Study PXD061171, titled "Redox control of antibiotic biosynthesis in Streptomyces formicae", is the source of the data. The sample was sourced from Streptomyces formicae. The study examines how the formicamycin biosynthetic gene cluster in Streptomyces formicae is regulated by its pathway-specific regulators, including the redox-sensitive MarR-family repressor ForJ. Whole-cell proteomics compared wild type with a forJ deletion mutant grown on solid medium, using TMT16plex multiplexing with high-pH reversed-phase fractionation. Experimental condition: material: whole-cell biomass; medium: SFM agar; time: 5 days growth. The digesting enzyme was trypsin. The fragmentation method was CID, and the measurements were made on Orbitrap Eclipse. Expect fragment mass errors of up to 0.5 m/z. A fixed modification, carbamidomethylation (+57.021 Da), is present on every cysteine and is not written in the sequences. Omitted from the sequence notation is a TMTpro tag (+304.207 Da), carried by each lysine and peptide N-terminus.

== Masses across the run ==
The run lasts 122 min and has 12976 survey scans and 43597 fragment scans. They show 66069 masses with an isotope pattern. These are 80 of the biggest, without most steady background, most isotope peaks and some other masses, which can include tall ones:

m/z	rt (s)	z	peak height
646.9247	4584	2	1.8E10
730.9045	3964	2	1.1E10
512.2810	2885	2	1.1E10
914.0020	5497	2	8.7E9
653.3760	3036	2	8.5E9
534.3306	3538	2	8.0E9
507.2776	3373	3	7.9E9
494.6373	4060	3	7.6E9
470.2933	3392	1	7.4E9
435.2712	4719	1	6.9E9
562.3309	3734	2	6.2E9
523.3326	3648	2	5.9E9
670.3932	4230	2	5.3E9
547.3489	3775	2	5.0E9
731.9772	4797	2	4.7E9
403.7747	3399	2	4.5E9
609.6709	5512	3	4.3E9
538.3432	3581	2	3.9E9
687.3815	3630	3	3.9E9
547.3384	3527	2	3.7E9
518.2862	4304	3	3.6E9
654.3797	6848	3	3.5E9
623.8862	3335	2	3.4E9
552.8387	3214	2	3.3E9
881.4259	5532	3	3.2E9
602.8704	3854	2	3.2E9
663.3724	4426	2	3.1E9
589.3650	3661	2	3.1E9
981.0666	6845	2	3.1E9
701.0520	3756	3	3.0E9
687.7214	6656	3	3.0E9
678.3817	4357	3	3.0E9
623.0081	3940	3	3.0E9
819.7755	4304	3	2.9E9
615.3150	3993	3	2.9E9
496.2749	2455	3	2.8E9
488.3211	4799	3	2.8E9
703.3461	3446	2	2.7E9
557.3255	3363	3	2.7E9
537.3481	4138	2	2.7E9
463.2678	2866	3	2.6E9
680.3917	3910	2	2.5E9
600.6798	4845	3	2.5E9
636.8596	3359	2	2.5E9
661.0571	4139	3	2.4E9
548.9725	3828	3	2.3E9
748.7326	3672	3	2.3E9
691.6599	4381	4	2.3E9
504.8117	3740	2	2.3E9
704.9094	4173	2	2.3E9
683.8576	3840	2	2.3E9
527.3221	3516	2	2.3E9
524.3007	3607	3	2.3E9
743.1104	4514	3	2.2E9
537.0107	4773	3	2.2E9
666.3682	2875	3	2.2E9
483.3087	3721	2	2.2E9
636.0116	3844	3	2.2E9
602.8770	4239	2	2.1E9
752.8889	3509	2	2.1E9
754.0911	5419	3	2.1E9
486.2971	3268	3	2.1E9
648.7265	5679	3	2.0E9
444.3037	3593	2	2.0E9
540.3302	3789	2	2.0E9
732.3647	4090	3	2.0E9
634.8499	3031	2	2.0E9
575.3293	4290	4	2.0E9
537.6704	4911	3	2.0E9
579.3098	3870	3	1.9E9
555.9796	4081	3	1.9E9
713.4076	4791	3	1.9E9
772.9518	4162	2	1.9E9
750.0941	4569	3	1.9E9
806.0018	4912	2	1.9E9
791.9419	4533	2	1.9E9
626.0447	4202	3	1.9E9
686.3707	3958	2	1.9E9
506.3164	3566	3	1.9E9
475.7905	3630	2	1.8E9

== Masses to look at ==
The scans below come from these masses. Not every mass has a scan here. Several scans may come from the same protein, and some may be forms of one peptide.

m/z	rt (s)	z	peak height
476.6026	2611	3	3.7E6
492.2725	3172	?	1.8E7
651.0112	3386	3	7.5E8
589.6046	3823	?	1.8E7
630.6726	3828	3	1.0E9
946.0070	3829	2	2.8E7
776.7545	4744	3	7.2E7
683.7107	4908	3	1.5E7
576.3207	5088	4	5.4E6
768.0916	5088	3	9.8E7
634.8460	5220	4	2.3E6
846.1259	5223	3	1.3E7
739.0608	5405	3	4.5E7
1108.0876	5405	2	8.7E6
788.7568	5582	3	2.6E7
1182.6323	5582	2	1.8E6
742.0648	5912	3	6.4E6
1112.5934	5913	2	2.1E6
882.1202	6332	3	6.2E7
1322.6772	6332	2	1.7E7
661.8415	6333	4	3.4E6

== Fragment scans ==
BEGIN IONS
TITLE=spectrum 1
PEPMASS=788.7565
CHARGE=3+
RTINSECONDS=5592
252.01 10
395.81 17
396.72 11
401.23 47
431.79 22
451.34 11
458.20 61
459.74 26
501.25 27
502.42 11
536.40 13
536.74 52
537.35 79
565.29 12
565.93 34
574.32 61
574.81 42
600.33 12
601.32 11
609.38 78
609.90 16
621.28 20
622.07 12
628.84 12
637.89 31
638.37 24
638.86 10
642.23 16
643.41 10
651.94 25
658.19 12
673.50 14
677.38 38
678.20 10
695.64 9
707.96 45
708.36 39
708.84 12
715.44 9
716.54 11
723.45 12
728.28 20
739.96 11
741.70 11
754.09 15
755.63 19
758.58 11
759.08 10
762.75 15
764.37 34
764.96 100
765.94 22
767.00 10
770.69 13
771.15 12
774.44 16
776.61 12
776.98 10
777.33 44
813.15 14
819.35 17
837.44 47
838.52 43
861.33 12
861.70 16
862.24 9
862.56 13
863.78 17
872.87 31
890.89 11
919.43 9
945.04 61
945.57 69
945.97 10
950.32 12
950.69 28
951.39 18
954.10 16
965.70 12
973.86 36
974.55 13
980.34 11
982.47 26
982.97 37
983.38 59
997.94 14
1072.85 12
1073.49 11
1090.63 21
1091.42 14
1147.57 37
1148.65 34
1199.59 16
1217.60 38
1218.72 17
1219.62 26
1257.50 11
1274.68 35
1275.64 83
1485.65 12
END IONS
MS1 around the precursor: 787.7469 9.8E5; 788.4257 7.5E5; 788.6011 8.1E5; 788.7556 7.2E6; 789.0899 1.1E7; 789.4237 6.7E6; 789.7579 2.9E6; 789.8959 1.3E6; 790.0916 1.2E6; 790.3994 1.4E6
Annotated peaks:
m/z 401.23: y_3
m/z 458.20: y_4
m/z 621.28: y_5
m/z 837.44: y_7
m/z 950.32: y_8
m/z 1217.60: y_11
m/z 609.38: y_11^2
m/z 1274.68: y_12
m/z 637.89: y_12^2
m/z 673.50: y_13^2
m/z 677.38: b_4
m/z 1090.63: b_9
m/z 1147.57: b_10
m/z 574.32: b_10^2
m/z 707.96: b_13^2
m/z 764.37: b_14^2
m/z 872.87: b_16^2
m/z 954.10: b_17^2
m/z 982.97: b_18^2
m/z 819.35: y_7-H2O
m/z 565.29: b_10-H2O^2
m/z 755.63: b_14-H2O^2
m/z 945.04: b_17-H2O^2
m/z 678.20: b_4 13C
m/z 1148.65: b_10 13C
m/z 1218.72: y_11 13C
Suggested sequence: MAAVLAGTAGPGLLDTYGPER
P(correct): 0.99
Other possibilities: none in contention

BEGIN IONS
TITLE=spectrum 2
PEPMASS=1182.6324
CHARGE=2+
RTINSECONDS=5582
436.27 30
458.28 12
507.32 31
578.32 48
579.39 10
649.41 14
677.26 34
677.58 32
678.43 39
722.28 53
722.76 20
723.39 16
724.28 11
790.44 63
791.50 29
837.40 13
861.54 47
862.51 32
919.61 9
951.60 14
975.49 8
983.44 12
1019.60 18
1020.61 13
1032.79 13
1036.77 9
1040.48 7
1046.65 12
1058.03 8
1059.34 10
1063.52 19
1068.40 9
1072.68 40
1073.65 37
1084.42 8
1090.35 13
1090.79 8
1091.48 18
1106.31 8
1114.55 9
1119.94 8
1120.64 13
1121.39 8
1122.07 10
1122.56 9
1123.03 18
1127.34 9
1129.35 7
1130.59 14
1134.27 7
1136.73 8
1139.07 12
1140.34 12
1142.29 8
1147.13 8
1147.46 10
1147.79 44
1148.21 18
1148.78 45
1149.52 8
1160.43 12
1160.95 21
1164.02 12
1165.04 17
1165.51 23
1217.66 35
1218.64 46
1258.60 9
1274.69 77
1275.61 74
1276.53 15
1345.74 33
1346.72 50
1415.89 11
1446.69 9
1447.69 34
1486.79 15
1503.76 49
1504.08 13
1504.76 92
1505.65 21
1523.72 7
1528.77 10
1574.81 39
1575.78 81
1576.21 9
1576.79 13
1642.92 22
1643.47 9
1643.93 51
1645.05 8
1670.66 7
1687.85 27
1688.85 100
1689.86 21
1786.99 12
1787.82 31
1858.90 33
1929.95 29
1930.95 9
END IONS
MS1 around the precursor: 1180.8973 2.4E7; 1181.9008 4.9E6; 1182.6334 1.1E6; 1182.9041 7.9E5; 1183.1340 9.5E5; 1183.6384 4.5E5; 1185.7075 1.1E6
The same neutral mass as scan 1, at another charge and at about the same time. Recurring here: that scan's b_4, b_9, b_10, y_4, y_7, y_11 and y_12.
Annotated peaks:
m/z 458.28: y_4
m/z 722.28: y_6
m/z 837.40: y_7
m/z 1063.52: y_9
m/z 1120.64: y_10
m/z 1217.66: y_11
m/z 1274.69: y_12
m/z 1345.74: y_13
m/z 1446.69: y_14
m/z 1503.76: y_15
m/z 1574.81: y_16
m/z 1687.85: y_17
m/z 1786.99: y_18
m/z 436.27: b_1
m/z 507.32: b_2
m/z 578.32: b_3
m/z 677.26: b_4
m/z 790.44: b_5
m/z 861.54: b_6
m/z 1019.60: b_8
m/z 1090.79: b_9
m/z 1147.79: b_10
m/z 1642.92: b_15
m/z 1072.68: b_9-H2O
m/z 649.41: a_4
m/z 579.39: b_3 13C
m/z 791.50: b_5 13C
m/z 862.51: b_6 13C
m/z 1020.61: b_8 13C
m/z 1275.61: y_12 13C
Suggested sequence: MAAVLAGTAGPGLLDTYGPER
P(correct): 0.99
Other possibilities: none in contention

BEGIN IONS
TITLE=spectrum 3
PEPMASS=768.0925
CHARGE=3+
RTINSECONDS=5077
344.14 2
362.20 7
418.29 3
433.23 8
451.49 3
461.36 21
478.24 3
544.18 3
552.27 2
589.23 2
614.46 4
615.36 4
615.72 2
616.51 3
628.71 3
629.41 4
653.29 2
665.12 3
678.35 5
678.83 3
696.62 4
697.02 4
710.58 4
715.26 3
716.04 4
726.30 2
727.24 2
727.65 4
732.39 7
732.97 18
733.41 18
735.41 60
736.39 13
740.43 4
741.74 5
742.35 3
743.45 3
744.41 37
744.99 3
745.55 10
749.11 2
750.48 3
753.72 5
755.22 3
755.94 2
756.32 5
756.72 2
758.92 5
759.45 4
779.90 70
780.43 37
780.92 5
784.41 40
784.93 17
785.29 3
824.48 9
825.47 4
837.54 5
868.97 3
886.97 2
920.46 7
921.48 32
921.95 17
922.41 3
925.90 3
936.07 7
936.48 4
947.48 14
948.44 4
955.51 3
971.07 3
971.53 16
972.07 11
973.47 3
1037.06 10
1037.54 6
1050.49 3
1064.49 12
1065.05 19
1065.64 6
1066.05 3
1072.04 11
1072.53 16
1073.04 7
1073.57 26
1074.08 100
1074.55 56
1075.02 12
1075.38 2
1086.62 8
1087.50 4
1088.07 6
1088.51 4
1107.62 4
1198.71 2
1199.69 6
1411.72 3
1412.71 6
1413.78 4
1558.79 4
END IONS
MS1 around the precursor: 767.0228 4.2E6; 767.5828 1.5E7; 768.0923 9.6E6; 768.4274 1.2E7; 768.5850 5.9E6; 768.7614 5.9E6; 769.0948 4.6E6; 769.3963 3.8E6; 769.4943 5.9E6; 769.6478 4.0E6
Annotated peaks:
m/z 735.41: y_6
m/z 947.48: y_8
m/z 552.27: y_9^2
m/z 716.04: y_12^2
m/z 1558.79: y_14
m/z 779.90: y_14^2
m/z 837.54: y_15^2
m/z 921.48: y_17^2
m/z 971.07: y_18^2
m/z 362.20: b_1
m/z 461.36: b_2
m/z 629.41: b_4
m/z 744.41: b_5
m/z 973.47: b_8
m/z 1086.62: b_9
m/z 1199.69: b_10
m/z 784.41: b_13^2
m/z 936.07: b_16^2
m/z 1065.05: b_18^2
m/z 955.51: b_8-H2O
m/z 736.39: y_6 13C
m/z 948.44: y_8 13C
m/z 1087.50: b_9 13C
Suggested sequence: GVPADGATLIRPDGFVAWR
P(correct): 0.99
Other possibilities: none in contention

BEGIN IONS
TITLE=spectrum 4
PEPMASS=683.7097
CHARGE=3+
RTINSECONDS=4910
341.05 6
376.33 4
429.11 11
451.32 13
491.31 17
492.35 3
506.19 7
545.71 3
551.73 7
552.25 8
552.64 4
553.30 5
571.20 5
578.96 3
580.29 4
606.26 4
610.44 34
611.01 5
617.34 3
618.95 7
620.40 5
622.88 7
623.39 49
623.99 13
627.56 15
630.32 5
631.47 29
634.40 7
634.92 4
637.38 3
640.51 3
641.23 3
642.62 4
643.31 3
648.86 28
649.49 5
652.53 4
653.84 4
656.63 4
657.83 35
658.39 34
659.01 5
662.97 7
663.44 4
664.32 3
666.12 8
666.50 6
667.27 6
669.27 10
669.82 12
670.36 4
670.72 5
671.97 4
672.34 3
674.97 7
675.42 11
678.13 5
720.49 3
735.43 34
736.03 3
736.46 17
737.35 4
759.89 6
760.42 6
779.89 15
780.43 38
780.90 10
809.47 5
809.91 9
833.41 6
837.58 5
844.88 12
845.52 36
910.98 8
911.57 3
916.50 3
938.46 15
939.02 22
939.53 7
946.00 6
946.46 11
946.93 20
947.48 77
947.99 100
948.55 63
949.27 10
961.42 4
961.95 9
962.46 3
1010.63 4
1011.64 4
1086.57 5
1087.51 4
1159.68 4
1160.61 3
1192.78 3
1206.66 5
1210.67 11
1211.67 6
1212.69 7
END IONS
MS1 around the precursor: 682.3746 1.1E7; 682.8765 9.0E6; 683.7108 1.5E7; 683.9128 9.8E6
Relative to scan 3, this peptide measures about 253.15 Da lighter. Recurring here: that scan's y_6 and y_8. Moved by the same mass, divided by the ion's charge: scan 3's b_4 to 376.33 (b_1 here), b_5 to 491.31 (b_2 here), b_8 to 720.49 (b_5 here), b_10 to 946.46 (b_7 here), b_13^2 to 657.83 (b_10^2 here).
Annotated peaks:
m/z 735.43: y_6
m/z 947.48: y_8
m/z 780.43: y_14^2
m/z 376.33: b_1
m/z 491.31: b_2
m/z 720.49: b_5
m/z 946.46: b_7
m/z 657.83: b_10^2
m/z 809.91: b_13^2
m/z 844.88: b_14^2
m/z 938.46: b_15^2
m/z 648.86: b_10-H2O^2
m/z 492.35: b_2 13C
Suggested sequence: ADGATLIRPDGFVAWR
P(correct): 0.99
Other possibilities: none in contention

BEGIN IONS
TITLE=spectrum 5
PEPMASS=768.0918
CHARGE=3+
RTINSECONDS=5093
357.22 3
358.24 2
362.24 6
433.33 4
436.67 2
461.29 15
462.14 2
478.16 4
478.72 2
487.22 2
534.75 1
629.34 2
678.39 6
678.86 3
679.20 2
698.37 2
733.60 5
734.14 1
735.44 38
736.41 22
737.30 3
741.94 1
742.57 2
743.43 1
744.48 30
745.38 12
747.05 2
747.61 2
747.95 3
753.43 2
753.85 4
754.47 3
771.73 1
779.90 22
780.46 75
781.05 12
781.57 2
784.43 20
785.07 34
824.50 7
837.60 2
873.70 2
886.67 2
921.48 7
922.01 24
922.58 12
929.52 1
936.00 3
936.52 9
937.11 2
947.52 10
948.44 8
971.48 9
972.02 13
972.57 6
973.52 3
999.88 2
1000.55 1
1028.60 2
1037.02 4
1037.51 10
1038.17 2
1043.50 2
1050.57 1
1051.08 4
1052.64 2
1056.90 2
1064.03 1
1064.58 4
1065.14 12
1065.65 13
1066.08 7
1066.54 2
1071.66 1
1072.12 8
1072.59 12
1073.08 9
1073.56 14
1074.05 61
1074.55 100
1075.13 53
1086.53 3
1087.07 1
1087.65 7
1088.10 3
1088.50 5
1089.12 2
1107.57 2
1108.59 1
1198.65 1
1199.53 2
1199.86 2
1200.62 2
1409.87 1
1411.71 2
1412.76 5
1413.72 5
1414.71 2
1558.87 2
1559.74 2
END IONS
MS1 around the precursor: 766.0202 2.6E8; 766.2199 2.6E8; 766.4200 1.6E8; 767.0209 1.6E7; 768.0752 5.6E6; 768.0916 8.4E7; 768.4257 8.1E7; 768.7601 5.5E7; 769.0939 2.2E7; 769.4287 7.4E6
The same precursor as scan 3 and at about the same time. Shared peaks include that scan's b_10, b_13^2, b_16^2, b_18^2, y_6, y_8, y_14^2 and y_17^2.
Annotated peaks:
m/z 735.44: y_6
m/z 947.52: y_8
m/z 779.90: y_14^2
m/z 921.48: y_17^2
m/z 362.24: b_1
m/z 461.29: b_2
m/z 744.48: b_5
m/z 1199.86: b_10
m/z 784.43: b_13^2
m/z 886.67: b_15^2
m/z 936.52: b_16^2
m/z 972.02: b_17^2
m/z 1064.58: b_18^2
m/z 433.33: a_2
m/z 462.14: b_2 13C
m/z 736.41: y_6 13C
m/z 745.38: b_5 13C
Suggested sequence: GVPADGATLIRPDGFVAWR
P(correct): 0.99
Other possibilities: none in contention

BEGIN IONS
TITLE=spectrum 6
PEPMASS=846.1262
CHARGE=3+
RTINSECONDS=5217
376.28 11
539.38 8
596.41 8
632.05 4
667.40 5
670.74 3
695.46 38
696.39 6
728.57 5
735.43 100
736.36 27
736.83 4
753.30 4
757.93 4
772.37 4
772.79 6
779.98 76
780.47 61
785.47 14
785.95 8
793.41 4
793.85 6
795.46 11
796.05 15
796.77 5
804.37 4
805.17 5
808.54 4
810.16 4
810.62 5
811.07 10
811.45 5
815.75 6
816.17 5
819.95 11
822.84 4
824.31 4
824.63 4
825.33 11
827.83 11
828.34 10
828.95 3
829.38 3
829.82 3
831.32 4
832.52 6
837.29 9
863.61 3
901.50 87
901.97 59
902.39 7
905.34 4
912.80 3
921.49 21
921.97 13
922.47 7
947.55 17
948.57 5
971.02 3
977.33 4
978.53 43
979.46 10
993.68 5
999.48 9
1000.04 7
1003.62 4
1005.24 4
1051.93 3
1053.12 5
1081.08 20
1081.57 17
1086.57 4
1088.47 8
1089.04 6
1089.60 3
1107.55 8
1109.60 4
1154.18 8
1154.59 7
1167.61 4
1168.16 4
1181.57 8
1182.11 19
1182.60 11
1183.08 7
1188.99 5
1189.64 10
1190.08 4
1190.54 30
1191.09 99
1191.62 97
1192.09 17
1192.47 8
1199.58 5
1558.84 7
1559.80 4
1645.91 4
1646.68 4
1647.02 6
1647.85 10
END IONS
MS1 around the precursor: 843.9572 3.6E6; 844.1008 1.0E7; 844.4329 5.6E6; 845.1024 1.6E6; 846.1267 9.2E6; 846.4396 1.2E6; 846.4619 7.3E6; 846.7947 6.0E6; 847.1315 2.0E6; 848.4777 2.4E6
Compared with scan 3, the neutral mass is about 234.10 Da heavier. The peaks in common include that scan's y_6, y_8, y_14, y_14^2, y_15^2, y_17^2 and y_18^2. Moved by the same mass, divided by the ion's charge: that scan's b_1 to 596.41 (b_3 here), b_2 to 695.46 (b_4 here), b_4 to 863.61 (b_6 here), b_5 to 978.53 (b_7 here), b_13^2 to 901.50 (b_15^2 here).
Annotated peaks:
m/z 735.43: y_6
m/z 947.55: y_8
m/z 1558.84: y_14
m/z 779.98: y_14^2
m/z 837.29: y_15^2
m/z 921.97: y_17^2
m/z 971.02: y_18^2
m/z 999.48: y_19^2
m/z 1081.08: y_20^2
m/z 376.28: b_1
m/z 539.38: b_2
m/z 596.41: b_3
m/z 695.46: b_4
m/z 863.61: b_6
m/z 978.53: b_7
m/z 795.46: b_13^2
m/z 901.50: b_15^2
m/z 1003.62: b_17^2
m/z 1053.12: b_18^2
m/z 1182.11: b_20^2
m/z 832.52: y_7-H2O
m/z 1086.57: y_9-NH3
m/z 1189.64: b_10-H2O
m/z 1088.47: b_19^2 or b_9-H2O
m/z 696.39: b_4 13C
m/z 736.36: y_6 13C
m/z 948.57: y_8 13C
m/z 979.46: b_7 13C
m/z 1559.80: y_14 13C
Suggested sequence: AYGVPADGATLIRPDGFVAWR
P(correct): 0.99
Other possibilities: none in contention

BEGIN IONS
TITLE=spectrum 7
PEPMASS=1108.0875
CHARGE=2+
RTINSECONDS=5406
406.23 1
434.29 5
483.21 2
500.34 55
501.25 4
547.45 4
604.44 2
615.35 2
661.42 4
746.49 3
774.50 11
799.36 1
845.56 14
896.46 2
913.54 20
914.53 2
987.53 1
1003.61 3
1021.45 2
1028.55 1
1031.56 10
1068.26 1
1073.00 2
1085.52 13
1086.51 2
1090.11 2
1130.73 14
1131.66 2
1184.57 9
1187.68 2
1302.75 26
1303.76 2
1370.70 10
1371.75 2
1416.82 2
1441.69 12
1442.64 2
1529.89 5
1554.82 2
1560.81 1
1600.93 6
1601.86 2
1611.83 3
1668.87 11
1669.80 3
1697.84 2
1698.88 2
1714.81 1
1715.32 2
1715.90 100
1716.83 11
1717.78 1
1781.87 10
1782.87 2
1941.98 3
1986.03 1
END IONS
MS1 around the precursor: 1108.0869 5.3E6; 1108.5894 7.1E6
Annotated peaks:
m/z 500.34: y_4
m/z 615.35: y_5
m/z 913.54: y_8
m/z 1085.52: y_10
m/z 1184.57: y_11
m/z 1370.70: y_12
m/z 1441.69: y_13
m/z 1611.83: y_15
m/z 1668.87: y_16
m/z 1781.87: y_17
m/z 434.29: b_1
m/z 547.45: b_2
m/z 604.44: b_3
m/z 661.42: b_4
m/z 774.50: b_5
m/z 845.56: b_6
m/z 1031.56: b_7
m/z 1130.73: b_8
m/z 1187.68: b_9
m/z 1302.75: b_10
m/z 1416.82: b_11
m/z 1529.89: b_12
m/z 1600.93: b_13
m/z 1715.90: b_14
m/z 1941.98: b_16
m/z 1697.84: b_14-H2O
m/z 746.49: a_5
m/z 1003.61: a_7
m/z 501.25: y_4 13C
m/z 914.53: y_8 13C
m/z 1086.51: y_10 13C
m/z 1131.66: b_8 13C
m/z 1303.76: b_10 13C
m/z 1371.75: y_12 13C
m/z 1442.64: y_13 13C
m/z 1601.86: b_13 13C
m/z 1669.80: y_16 13C
m/z 1716.83: b_14 13C
m/z 1782.87: y_17 13C
Suggested sequence: EIGGIAWVGDNLADPEVR
P(correct): 0.99
Other possibilities: none in contention

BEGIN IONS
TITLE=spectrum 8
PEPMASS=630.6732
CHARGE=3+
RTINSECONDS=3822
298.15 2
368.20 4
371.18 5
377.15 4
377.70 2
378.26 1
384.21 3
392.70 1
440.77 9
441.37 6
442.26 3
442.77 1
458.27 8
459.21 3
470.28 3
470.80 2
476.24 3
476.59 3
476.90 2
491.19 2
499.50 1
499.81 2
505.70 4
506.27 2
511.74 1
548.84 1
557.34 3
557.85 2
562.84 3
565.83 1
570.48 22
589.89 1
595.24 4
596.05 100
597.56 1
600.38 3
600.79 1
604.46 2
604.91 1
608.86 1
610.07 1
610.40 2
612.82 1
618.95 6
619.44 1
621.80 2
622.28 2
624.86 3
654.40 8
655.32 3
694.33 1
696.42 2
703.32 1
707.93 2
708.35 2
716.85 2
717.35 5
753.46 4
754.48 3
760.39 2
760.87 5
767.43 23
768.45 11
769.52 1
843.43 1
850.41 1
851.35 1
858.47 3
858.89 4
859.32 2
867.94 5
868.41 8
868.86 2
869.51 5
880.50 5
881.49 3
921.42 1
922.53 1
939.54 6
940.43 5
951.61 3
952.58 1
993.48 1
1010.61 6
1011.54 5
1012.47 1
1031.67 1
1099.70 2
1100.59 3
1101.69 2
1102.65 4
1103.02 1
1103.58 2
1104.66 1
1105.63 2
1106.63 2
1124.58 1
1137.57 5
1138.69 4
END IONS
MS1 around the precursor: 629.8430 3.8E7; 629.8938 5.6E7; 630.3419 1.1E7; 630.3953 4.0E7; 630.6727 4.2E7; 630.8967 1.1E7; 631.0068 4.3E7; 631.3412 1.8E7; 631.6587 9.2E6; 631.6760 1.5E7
Annotated peaks:
m/z 371.18: y_3
m/z 458.27: y_4
m/z 595.24: y_5
m/z 753.46: y_7
m/z 377.15: y_7^2
m/z 868.41: y_8
m/z 939.54: y_9
m/z 470.28: y_9^2
m/z 1010.61: y_10
m/z 618.95: y_12^2
m/z 654.40: b_3
m/z 767.43: b_4
m/z 880.50: b_5
m/z 440.77: b_5^2
m/z 951.61: b_6
m/z 1137.57: b_8
m/z 760.39: b_12^2
m/z 858.47: b_14^2
m/z 459.21: y_4 13C
m/z 655.32: b_3 13C
m/z 754.48: y_7 13C
m/z 768.45: b_4 13C
m/z 881.49: b_5 13C
m/z 940.43: y_9 13C
m/z 952.58: b_6 13C
m/z 1138.69: b_8 13C
Suggested sequence: ADYLIAADGTHSPVR
P(correct): 0.99
Other possibilities: none in contention

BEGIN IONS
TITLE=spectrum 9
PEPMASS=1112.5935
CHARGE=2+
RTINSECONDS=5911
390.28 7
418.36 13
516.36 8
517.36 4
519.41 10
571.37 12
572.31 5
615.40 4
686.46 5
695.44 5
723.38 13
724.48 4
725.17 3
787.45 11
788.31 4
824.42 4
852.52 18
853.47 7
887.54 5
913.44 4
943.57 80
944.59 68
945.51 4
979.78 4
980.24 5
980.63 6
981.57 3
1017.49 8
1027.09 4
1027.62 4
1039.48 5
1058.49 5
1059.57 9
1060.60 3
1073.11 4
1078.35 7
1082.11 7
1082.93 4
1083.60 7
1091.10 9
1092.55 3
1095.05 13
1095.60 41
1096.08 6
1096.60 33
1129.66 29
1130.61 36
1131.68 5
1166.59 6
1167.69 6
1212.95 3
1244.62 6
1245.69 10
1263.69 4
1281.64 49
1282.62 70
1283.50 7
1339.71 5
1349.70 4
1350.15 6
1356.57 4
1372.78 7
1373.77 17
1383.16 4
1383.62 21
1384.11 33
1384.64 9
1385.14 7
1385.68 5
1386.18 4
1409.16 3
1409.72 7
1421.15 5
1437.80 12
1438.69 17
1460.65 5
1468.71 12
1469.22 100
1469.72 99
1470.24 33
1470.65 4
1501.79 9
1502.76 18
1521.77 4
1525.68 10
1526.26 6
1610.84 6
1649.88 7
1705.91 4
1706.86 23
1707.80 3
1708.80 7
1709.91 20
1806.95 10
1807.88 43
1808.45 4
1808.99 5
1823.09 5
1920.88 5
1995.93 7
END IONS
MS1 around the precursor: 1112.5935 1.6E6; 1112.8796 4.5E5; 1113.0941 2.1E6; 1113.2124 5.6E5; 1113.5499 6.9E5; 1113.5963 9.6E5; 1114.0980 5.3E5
Annotated peaks:
m/z 516.36: y_4
m/z 615.40: y_5
m/z 686.46: y_6
m/z 787.45: y_7
m/z 943.57: y_9
m/z 1129.66: y_11
m/z 1244.62: y_12
m/z 1372.78: y_13
m/z 1501.79: y_14
m/z 1705.91: y_16
m/z 1806.95: y_17
m/z 418.36: b_1
m/z 519.41: b_2
m/z 723.38: b_4
m/z 852.52: b_5
m/z 980.63: b_6
m/z 1095.60: b_7
m/z 1166.59: b_8
m/z 1281.64: b_9
m/z 1437.80: b_11
m/z 1708.80: b_14
m/z 1263.69: b_9-H2O
m/z 1521.77: b_12-NH3
m/z 390.28: a_1
m/z 695.44: a_4
m/z 824.42: a_5
m/z 1409.72: a_11
m/z 724.48: b_4 13C
m/z 788.31: y_7 13C
m/z 981.57: b_6 13C
m/z 1167.69: b_8 13C
Suggested sequence: LTGFEQDADGVTAVLLDR
P(correct): 0.99
Other possibilities: none in contention

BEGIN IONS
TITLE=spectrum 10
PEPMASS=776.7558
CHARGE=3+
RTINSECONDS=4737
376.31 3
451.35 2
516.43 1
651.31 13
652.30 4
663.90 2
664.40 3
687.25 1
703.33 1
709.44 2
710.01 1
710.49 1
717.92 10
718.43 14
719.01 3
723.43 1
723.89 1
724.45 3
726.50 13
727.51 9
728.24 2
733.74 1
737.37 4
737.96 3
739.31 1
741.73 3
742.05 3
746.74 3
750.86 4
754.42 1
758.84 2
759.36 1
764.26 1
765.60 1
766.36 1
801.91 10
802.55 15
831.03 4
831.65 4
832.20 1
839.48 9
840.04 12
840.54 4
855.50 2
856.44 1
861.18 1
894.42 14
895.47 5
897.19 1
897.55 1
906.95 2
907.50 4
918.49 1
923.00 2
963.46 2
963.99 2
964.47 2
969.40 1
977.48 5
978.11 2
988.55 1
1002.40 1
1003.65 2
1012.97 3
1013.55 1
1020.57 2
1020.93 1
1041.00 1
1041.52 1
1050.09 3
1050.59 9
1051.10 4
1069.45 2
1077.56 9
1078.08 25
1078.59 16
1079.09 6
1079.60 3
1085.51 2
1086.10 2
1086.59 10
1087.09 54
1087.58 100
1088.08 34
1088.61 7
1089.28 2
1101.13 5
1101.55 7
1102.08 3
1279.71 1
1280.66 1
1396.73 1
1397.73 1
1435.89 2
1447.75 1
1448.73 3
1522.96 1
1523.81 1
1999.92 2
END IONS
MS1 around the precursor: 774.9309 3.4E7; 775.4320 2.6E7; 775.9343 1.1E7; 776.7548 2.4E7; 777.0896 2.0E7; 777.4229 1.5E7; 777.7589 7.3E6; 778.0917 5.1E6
Annotated peaks:
m/z 726.50: y_6
m/z 855.50: y_7
m/z 718.43: y_9^2
m/z 839.48: y_11^2
m/z 977.48: y_13^2
m/z 376.31: b_1
m/z 651.31: b_3
m/z 894.42: b_5
m/z 663.90: b_6^2
m/z 737.37: b_7^2
m/z 801.91: b_8^2
m/z 906.95: b_10^2
m/z 963.46: b_11^2
m/z 1077.56: b_13^2
m/z 652.30: b_3 13C
m/z 856.44: y_7 13C
m/z 895.47: b_5 13C
Suggested sequence: ACDQDKFEPLLLDR
P(correct): 0.99
Other possibilities: none in contention

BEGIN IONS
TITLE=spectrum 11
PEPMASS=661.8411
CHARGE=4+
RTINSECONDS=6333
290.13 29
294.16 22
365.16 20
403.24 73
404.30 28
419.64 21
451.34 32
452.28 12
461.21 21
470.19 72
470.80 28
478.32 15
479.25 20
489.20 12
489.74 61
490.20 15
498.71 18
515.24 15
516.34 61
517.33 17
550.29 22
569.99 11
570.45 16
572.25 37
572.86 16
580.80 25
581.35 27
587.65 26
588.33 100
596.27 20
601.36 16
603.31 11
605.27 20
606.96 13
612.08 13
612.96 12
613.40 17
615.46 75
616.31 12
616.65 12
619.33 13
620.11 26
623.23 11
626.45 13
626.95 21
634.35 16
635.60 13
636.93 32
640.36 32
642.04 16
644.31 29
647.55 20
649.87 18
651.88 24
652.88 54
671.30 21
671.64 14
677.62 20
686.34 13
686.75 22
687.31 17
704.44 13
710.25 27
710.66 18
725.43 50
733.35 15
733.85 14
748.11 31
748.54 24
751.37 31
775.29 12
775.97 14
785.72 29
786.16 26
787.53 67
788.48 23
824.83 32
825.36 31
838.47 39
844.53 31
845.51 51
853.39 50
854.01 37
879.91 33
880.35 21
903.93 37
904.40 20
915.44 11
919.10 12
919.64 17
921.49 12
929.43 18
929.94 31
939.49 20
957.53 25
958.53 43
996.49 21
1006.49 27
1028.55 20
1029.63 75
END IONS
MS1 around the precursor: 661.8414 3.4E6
Against scan 9, the neutral mass is about 420.16 Da heavier. Shared peaks include that scan's y_4, y_5 and y_7. Moved by the same mass: that scan's b_1 to 838.47 (b_5 here), b_2 to 939.49 (b_6 here).
Annotated peaks:
m/z 290.13: y_2
m/z 403.24: y_3
m/z 516.34: y_4
m/z 615.46: y_5
m/z 787.53: y_7
m/z 751.37: y_14^2
m/z 824.83: y_15^2
m/z 853.39: y_16^2
m/z 903.93: y_17^2
m/z 596.27: b_3
m/z 725.43: b_4
m/z 838.47: b_5
m/z 939.49: b_6
m/z 996.49: b_7
m/z 879.91: b_14^2
m/z 929.94: b_15^2
m/z 921.49: b_6-H2O
m/z 404.30: y_3 13C
m/z 517.33: y_4 13C
m/z 616.31: y_5 13C
m/z 788.48: y_7 13C
Suggested sequence: FGSELTGFEQDADGVTAVLLDR
P(correct): 0.99
Other possibilities: none in contention

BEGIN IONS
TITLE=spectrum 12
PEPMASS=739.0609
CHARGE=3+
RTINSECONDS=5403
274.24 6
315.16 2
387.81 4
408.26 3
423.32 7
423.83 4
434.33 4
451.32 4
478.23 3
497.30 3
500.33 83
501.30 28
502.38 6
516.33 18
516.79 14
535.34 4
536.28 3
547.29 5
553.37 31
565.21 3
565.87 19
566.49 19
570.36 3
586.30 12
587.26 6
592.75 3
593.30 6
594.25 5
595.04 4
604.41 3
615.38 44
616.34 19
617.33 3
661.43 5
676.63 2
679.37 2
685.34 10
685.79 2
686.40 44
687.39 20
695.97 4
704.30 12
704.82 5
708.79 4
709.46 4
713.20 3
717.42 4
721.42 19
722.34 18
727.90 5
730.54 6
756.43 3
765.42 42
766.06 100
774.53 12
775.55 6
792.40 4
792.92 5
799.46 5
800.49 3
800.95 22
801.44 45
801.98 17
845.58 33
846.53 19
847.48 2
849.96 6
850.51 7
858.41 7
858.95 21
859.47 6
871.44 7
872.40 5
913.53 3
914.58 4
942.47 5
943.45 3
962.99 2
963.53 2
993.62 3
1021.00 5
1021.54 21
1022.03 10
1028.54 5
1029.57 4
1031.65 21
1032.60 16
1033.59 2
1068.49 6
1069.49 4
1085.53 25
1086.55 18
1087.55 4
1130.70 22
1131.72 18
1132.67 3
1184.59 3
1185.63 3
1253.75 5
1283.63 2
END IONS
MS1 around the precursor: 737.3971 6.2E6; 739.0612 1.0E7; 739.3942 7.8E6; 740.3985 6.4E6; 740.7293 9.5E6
The same neutral mass as scan 7, in a different charge state and at about the same time. The peaks in common include scan 7's b_6, b_7, b_8, y_4, y_5, y_8, y_10 and y_11.
Annotated peaks:
m/z 274.24: y_2
m/z 500.33: y_4
m/z 615.38: y_5
m/z 686.40: y_6
m/z 799.46: y_7
m/z 913.53: y_8
m/z 1028.54: y_9
m/z 1085.53: y_10
m/z 1184.59: y_11
m/z 721.42: y_13^2
m/z 434.33: b_1
m/z 547.29: b_2
m/z 604.41: b_3
m/z 661.43: b_4
m/z 774.53: b_5
m/z 845.58: b_6
m/z 1031.65: b_7
m/z 516.33: b_7^2
m/z 1130.70: b_8
m/z 565.87: b_8^2
m/z 765.42: b_12^2
m/z 800.95: b_13^2
m/z 858.95: b_14^2
m/z 586.30: b_3-H2O
m/z 501.30: y_4 13C
m/z 587.26: b_3-H2O 13C
m/z 616.34: y_5 13C
m/z 687.39: y_6 13C
m/z 775.55: b_5 13C
m/z 846.53: b_6 13C
m/z 1029.57: y_9 13C
m/z 1032.60: b_7 13C
m/z 1086.55: y_10 13C
m/z 1131.72: b_8 13C
m/z 1185.63: y_11 13C
Suggested sequence: EIGGIAWVGDNLADPEVR
P(correct): 0.99
Other possibilities: none in contention

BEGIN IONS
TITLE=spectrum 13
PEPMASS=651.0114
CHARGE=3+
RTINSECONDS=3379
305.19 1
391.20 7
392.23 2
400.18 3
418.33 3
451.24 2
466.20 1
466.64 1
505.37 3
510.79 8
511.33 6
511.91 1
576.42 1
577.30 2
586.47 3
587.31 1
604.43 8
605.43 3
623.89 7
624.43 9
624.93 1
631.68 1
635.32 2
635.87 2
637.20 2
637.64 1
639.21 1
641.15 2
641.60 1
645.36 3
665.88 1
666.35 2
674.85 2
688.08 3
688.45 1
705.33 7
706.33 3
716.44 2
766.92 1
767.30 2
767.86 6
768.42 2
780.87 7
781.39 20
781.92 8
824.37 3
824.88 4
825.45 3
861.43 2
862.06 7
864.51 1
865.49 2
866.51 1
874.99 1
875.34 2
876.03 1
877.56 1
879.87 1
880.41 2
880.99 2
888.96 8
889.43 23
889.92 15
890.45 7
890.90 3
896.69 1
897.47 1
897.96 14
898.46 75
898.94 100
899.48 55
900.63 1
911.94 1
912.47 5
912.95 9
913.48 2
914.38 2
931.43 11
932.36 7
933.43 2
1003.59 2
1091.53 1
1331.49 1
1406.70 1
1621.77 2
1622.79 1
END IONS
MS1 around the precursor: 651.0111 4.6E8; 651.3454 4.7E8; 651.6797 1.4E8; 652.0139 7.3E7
Annotated peaks:
m/z 391.20: y_3
m/z 705.33: y_6
m/z 931.43: y_8
m/z 767.30: y_13^2
m/z 418.33: b_1
m/z 505.37: b_2
m/z 604.43: b_3
m/z 510.79: b_6^2
m/z 623.89: b_8^2
m/z 688.08: b_9^2
m/z 781.39: b_11^2
m/z 824.37: b_12^2
m/z 889.43: b_13^2
m/z 586.47: b_3-H2O
m/z 645.36: precursor-H2O^3
m/z 392.23: y_3 13C
m/z 587.31: b_3-H2O 13C
m/z 605.43: b_3 13C
m/z 706.33: y_6 13C
m/z 932.36: y_8 13C
Suggested sequence: LSVPYRPEQGESER
P(correct): 0.90
Other possibilities: none in contention

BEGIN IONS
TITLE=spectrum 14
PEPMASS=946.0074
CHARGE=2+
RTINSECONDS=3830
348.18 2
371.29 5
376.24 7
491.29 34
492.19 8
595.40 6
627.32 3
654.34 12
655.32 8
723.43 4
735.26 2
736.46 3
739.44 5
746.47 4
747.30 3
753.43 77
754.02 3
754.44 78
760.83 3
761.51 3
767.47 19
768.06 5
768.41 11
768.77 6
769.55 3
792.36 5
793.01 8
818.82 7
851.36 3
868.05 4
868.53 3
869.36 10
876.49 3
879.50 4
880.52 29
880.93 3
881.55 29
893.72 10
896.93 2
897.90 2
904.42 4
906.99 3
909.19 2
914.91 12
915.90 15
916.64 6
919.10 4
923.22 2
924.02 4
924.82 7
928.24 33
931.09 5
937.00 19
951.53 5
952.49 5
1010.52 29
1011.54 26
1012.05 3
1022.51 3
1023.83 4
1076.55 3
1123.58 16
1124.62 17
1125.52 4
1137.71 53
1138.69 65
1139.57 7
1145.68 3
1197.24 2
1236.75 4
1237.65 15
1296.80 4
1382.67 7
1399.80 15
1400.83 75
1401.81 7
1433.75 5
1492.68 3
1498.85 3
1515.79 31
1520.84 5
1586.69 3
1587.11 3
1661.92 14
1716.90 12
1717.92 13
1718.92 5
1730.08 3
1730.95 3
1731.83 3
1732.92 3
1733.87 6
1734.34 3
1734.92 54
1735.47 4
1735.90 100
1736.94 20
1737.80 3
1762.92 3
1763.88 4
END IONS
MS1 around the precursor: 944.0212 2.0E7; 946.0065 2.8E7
Annotated peaks:
m/z 371.29: y_3
m/z 595.40: y_5
m/z 753.43: y_7
m/z 868.53: y_8
m/z 1010.52: y_10
m/z 1123.58: y_11
m/z 1236.75: y_12
m/z 1399.80: y_13
m/z 376.24: b_1
m/z 491.29: b_2
m/z 654.34: b_3
m/z 767.47: b_4
m/z 880.52: b_5
m/z 951.53: b_6
m/z 1022.51: b_7
m/z 1137.71: b_8
m/z 736.46: y_7-NH3
m/z 851.36: y_8-NH3
m/z 1382.67: y_13-NH3
m/z 348.18: a_1
m/z 739.44: a_4
m/z 492.19: b_2 13C
Suggested sequence: ADYLIAADGTHSPVR selected as M+1
P(correct): 0.99
Other possibilities: none in contention

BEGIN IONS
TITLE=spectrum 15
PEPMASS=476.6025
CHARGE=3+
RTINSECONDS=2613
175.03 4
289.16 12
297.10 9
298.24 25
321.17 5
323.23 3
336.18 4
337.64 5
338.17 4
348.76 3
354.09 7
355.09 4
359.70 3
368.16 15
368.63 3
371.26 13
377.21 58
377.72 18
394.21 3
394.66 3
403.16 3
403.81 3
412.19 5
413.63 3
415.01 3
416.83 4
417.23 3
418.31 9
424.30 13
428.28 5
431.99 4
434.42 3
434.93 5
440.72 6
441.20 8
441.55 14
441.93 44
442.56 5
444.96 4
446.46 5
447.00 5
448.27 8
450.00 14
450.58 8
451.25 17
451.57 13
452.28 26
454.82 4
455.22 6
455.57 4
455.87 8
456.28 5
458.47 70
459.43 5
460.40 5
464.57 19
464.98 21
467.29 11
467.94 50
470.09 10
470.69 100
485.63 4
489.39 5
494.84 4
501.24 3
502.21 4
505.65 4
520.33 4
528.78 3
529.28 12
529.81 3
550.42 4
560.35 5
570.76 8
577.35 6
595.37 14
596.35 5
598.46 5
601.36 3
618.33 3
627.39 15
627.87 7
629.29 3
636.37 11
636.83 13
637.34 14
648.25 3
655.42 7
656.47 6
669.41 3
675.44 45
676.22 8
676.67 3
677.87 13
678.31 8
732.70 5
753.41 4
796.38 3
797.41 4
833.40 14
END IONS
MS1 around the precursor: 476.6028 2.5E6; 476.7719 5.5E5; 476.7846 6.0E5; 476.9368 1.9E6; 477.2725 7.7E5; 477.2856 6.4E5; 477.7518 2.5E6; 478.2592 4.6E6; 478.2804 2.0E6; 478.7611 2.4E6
Relative to scan 8, the neutral mass is about 462.21 Da lighter. The peaks in common include scan 8's y_3, y_4, y_5, y_7 and y_7^2. Moved by the same mass, divided by the ion's charge: that scan's b_5 to 418.31 (b_1 here), b_6 to 489.39 (b_2 here), b_8 to 675.44 (b_4 here), b_12^2 to 529.28 (b_8^2 here), b_14^2 to 627.39 (b_10^2 here).
Annotated peaks:
m/z 371.26: y_3
m/z 458.47: y_4
m/z 595.37: y_5
m/z 298.24: y_5^2
m/z 753.41: y_7
m/z 377.21: y_7^2
m/z 418.31: b_1
m/z 489.39: b_2
m/z 560.35: b_3
m/z 675.44: b_4
m/z 833.40: b_6
m/z 529.28: b_8^2
m/z 627.39: b_10^2
m/z 459.43: y_4 13C
m/z 596.35: y_5 13C
Suggested sequence: IAADGTHSPVR
P(correct): 0.99
Other possibilities: none in contention

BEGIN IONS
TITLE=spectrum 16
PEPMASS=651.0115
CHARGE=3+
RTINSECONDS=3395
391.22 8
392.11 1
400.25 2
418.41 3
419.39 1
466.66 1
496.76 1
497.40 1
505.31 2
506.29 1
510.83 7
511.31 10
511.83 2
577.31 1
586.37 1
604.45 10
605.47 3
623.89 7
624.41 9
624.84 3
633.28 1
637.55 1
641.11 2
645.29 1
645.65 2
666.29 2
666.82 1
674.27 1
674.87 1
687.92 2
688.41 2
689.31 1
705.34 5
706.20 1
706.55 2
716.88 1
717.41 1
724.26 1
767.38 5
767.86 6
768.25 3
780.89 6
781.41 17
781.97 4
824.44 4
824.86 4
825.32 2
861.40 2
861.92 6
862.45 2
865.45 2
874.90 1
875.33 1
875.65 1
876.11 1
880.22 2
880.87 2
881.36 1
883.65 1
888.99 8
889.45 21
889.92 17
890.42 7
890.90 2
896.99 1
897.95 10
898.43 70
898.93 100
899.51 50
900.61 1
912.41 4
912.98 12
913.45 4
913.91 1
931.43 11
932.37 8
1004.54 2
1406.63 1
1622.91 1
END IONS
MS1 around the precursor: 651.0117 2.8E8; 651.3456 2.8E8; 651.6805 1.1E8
Same precursor as scan 13 and at about the same time. Shared peaks include scan 13's b_3, b_8^2, b_11^2, b_12^2, b_13^2, y_3, y_6 and y_8.
Annotated peaks:
m/z 391.22: y_3
m/z 705.34: y_6
m/z 931.43: y_8
m/z 767.86: y_13^2
m/z 418.41: b_1
m/z 505.31: b_2
m/z 604.45: b_3
m/z 511.31: b_6^2
m/z 623.89: b_8^2
m/z 781.41: b_11^2
m/z 824.44: b_12^2
m/z 889.45: b_13^2
m/z 913.45: y_8-H2O
m/z 392.11: y_3 13C
m/z 605.47: b_3 13C
m/z 706.20: y_6 13C
Suggested sequence: LSVPYRPEQGESER
P(correct): 0.90
Other possibilities: none in contention

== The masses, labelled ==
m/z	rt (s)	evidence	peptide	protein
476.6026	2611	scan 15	IAADGTHSPVR	Monooxygenase (A0A291QJQ1)
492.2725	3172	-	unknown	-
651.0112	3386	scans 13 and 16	LSVPYRPEQGESER	Monooxygenase (A0A291QJQ1)
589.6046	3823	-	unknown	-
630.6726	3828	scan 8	ADYLIAADGTHSPVR	Monooxygenase (A0A291QJQ1)
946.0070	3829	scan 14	ADYLIAADGTHSPVR selected as M+1	Monooxygenase (A0A291QJQ1)
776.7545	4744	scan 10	ACDQDKFEPLLLDR	Monooxygenase (A0A291QJQ1)
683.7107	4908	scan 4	ADGATLIRPDGFVAWR	Monooxygenase (A0A291QJQ1)
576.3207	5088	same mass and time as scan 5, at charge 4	GVPADGATLIRPDGFVAWR	Monooxygenase (A0A291QJQ1)
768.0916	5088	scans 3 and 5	GVPADGATLIRPDGFVAWR	Monooxygenase (A0A291QJQ1)
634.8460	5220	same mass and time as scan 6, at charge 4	AYGVPADGATLIRPDGFVAWR	Monooxygenase (A0A291QJQ1)
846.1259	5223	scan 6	AYGVPADGATLIRPDGFVAWR	Monooxygenase (A0A291QJQ1)
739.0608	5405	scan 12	EIGGIAWVGDNLADPEVR	Monooxygenase (A0A291QJQ1)
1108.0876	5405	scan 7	EIGGIAWVGDNLADPEVR	Monooxygenase (A0A291QJQ1)
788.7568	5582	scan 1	MAAVLAGTAGPGLLDTYGPER	Monooxygenase (A0A291QJQ1)
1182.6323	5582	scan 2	MAAVLAGTAGPGLLDTYGPER	Monooxygenase (A0A291QJQ1)
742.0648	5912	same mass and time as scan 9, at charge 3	LTGFEQDADGVTAVLLDR	Monooxygenase (A0A291QJQ1)
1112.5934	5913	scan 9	LTGFEQDADGVTAVLLDR	Monooxygenase (A0A291QJQ1)
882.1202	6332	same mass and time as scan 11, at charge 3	FGSELTGFEQDADGVTAVLLDR	Monooxygenase (A0A291QJQ1)
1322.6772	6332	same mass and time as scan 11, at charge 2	FGSELTGFEQDADGVTAVLLDR	Monooxygenase (A0A291QJQ1)
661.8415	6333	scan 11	FGSELTGFEQDADGVTAVLLDR	Monooxygenase (A0A291QJQ1)

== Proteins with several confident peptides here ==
- Scans 1, 2, 3, 4, 5, 6, 7, 8, 9, 10, 11, 12, 13, 14, 15 and 16: 11 peptides of Monooxygenase (KY5_6676, A0A291QJQ1). These scans cover residues 74-91, 111-124, 134-155, 165-179, 235-248, 325-345 and 505-525 of its 571 residues.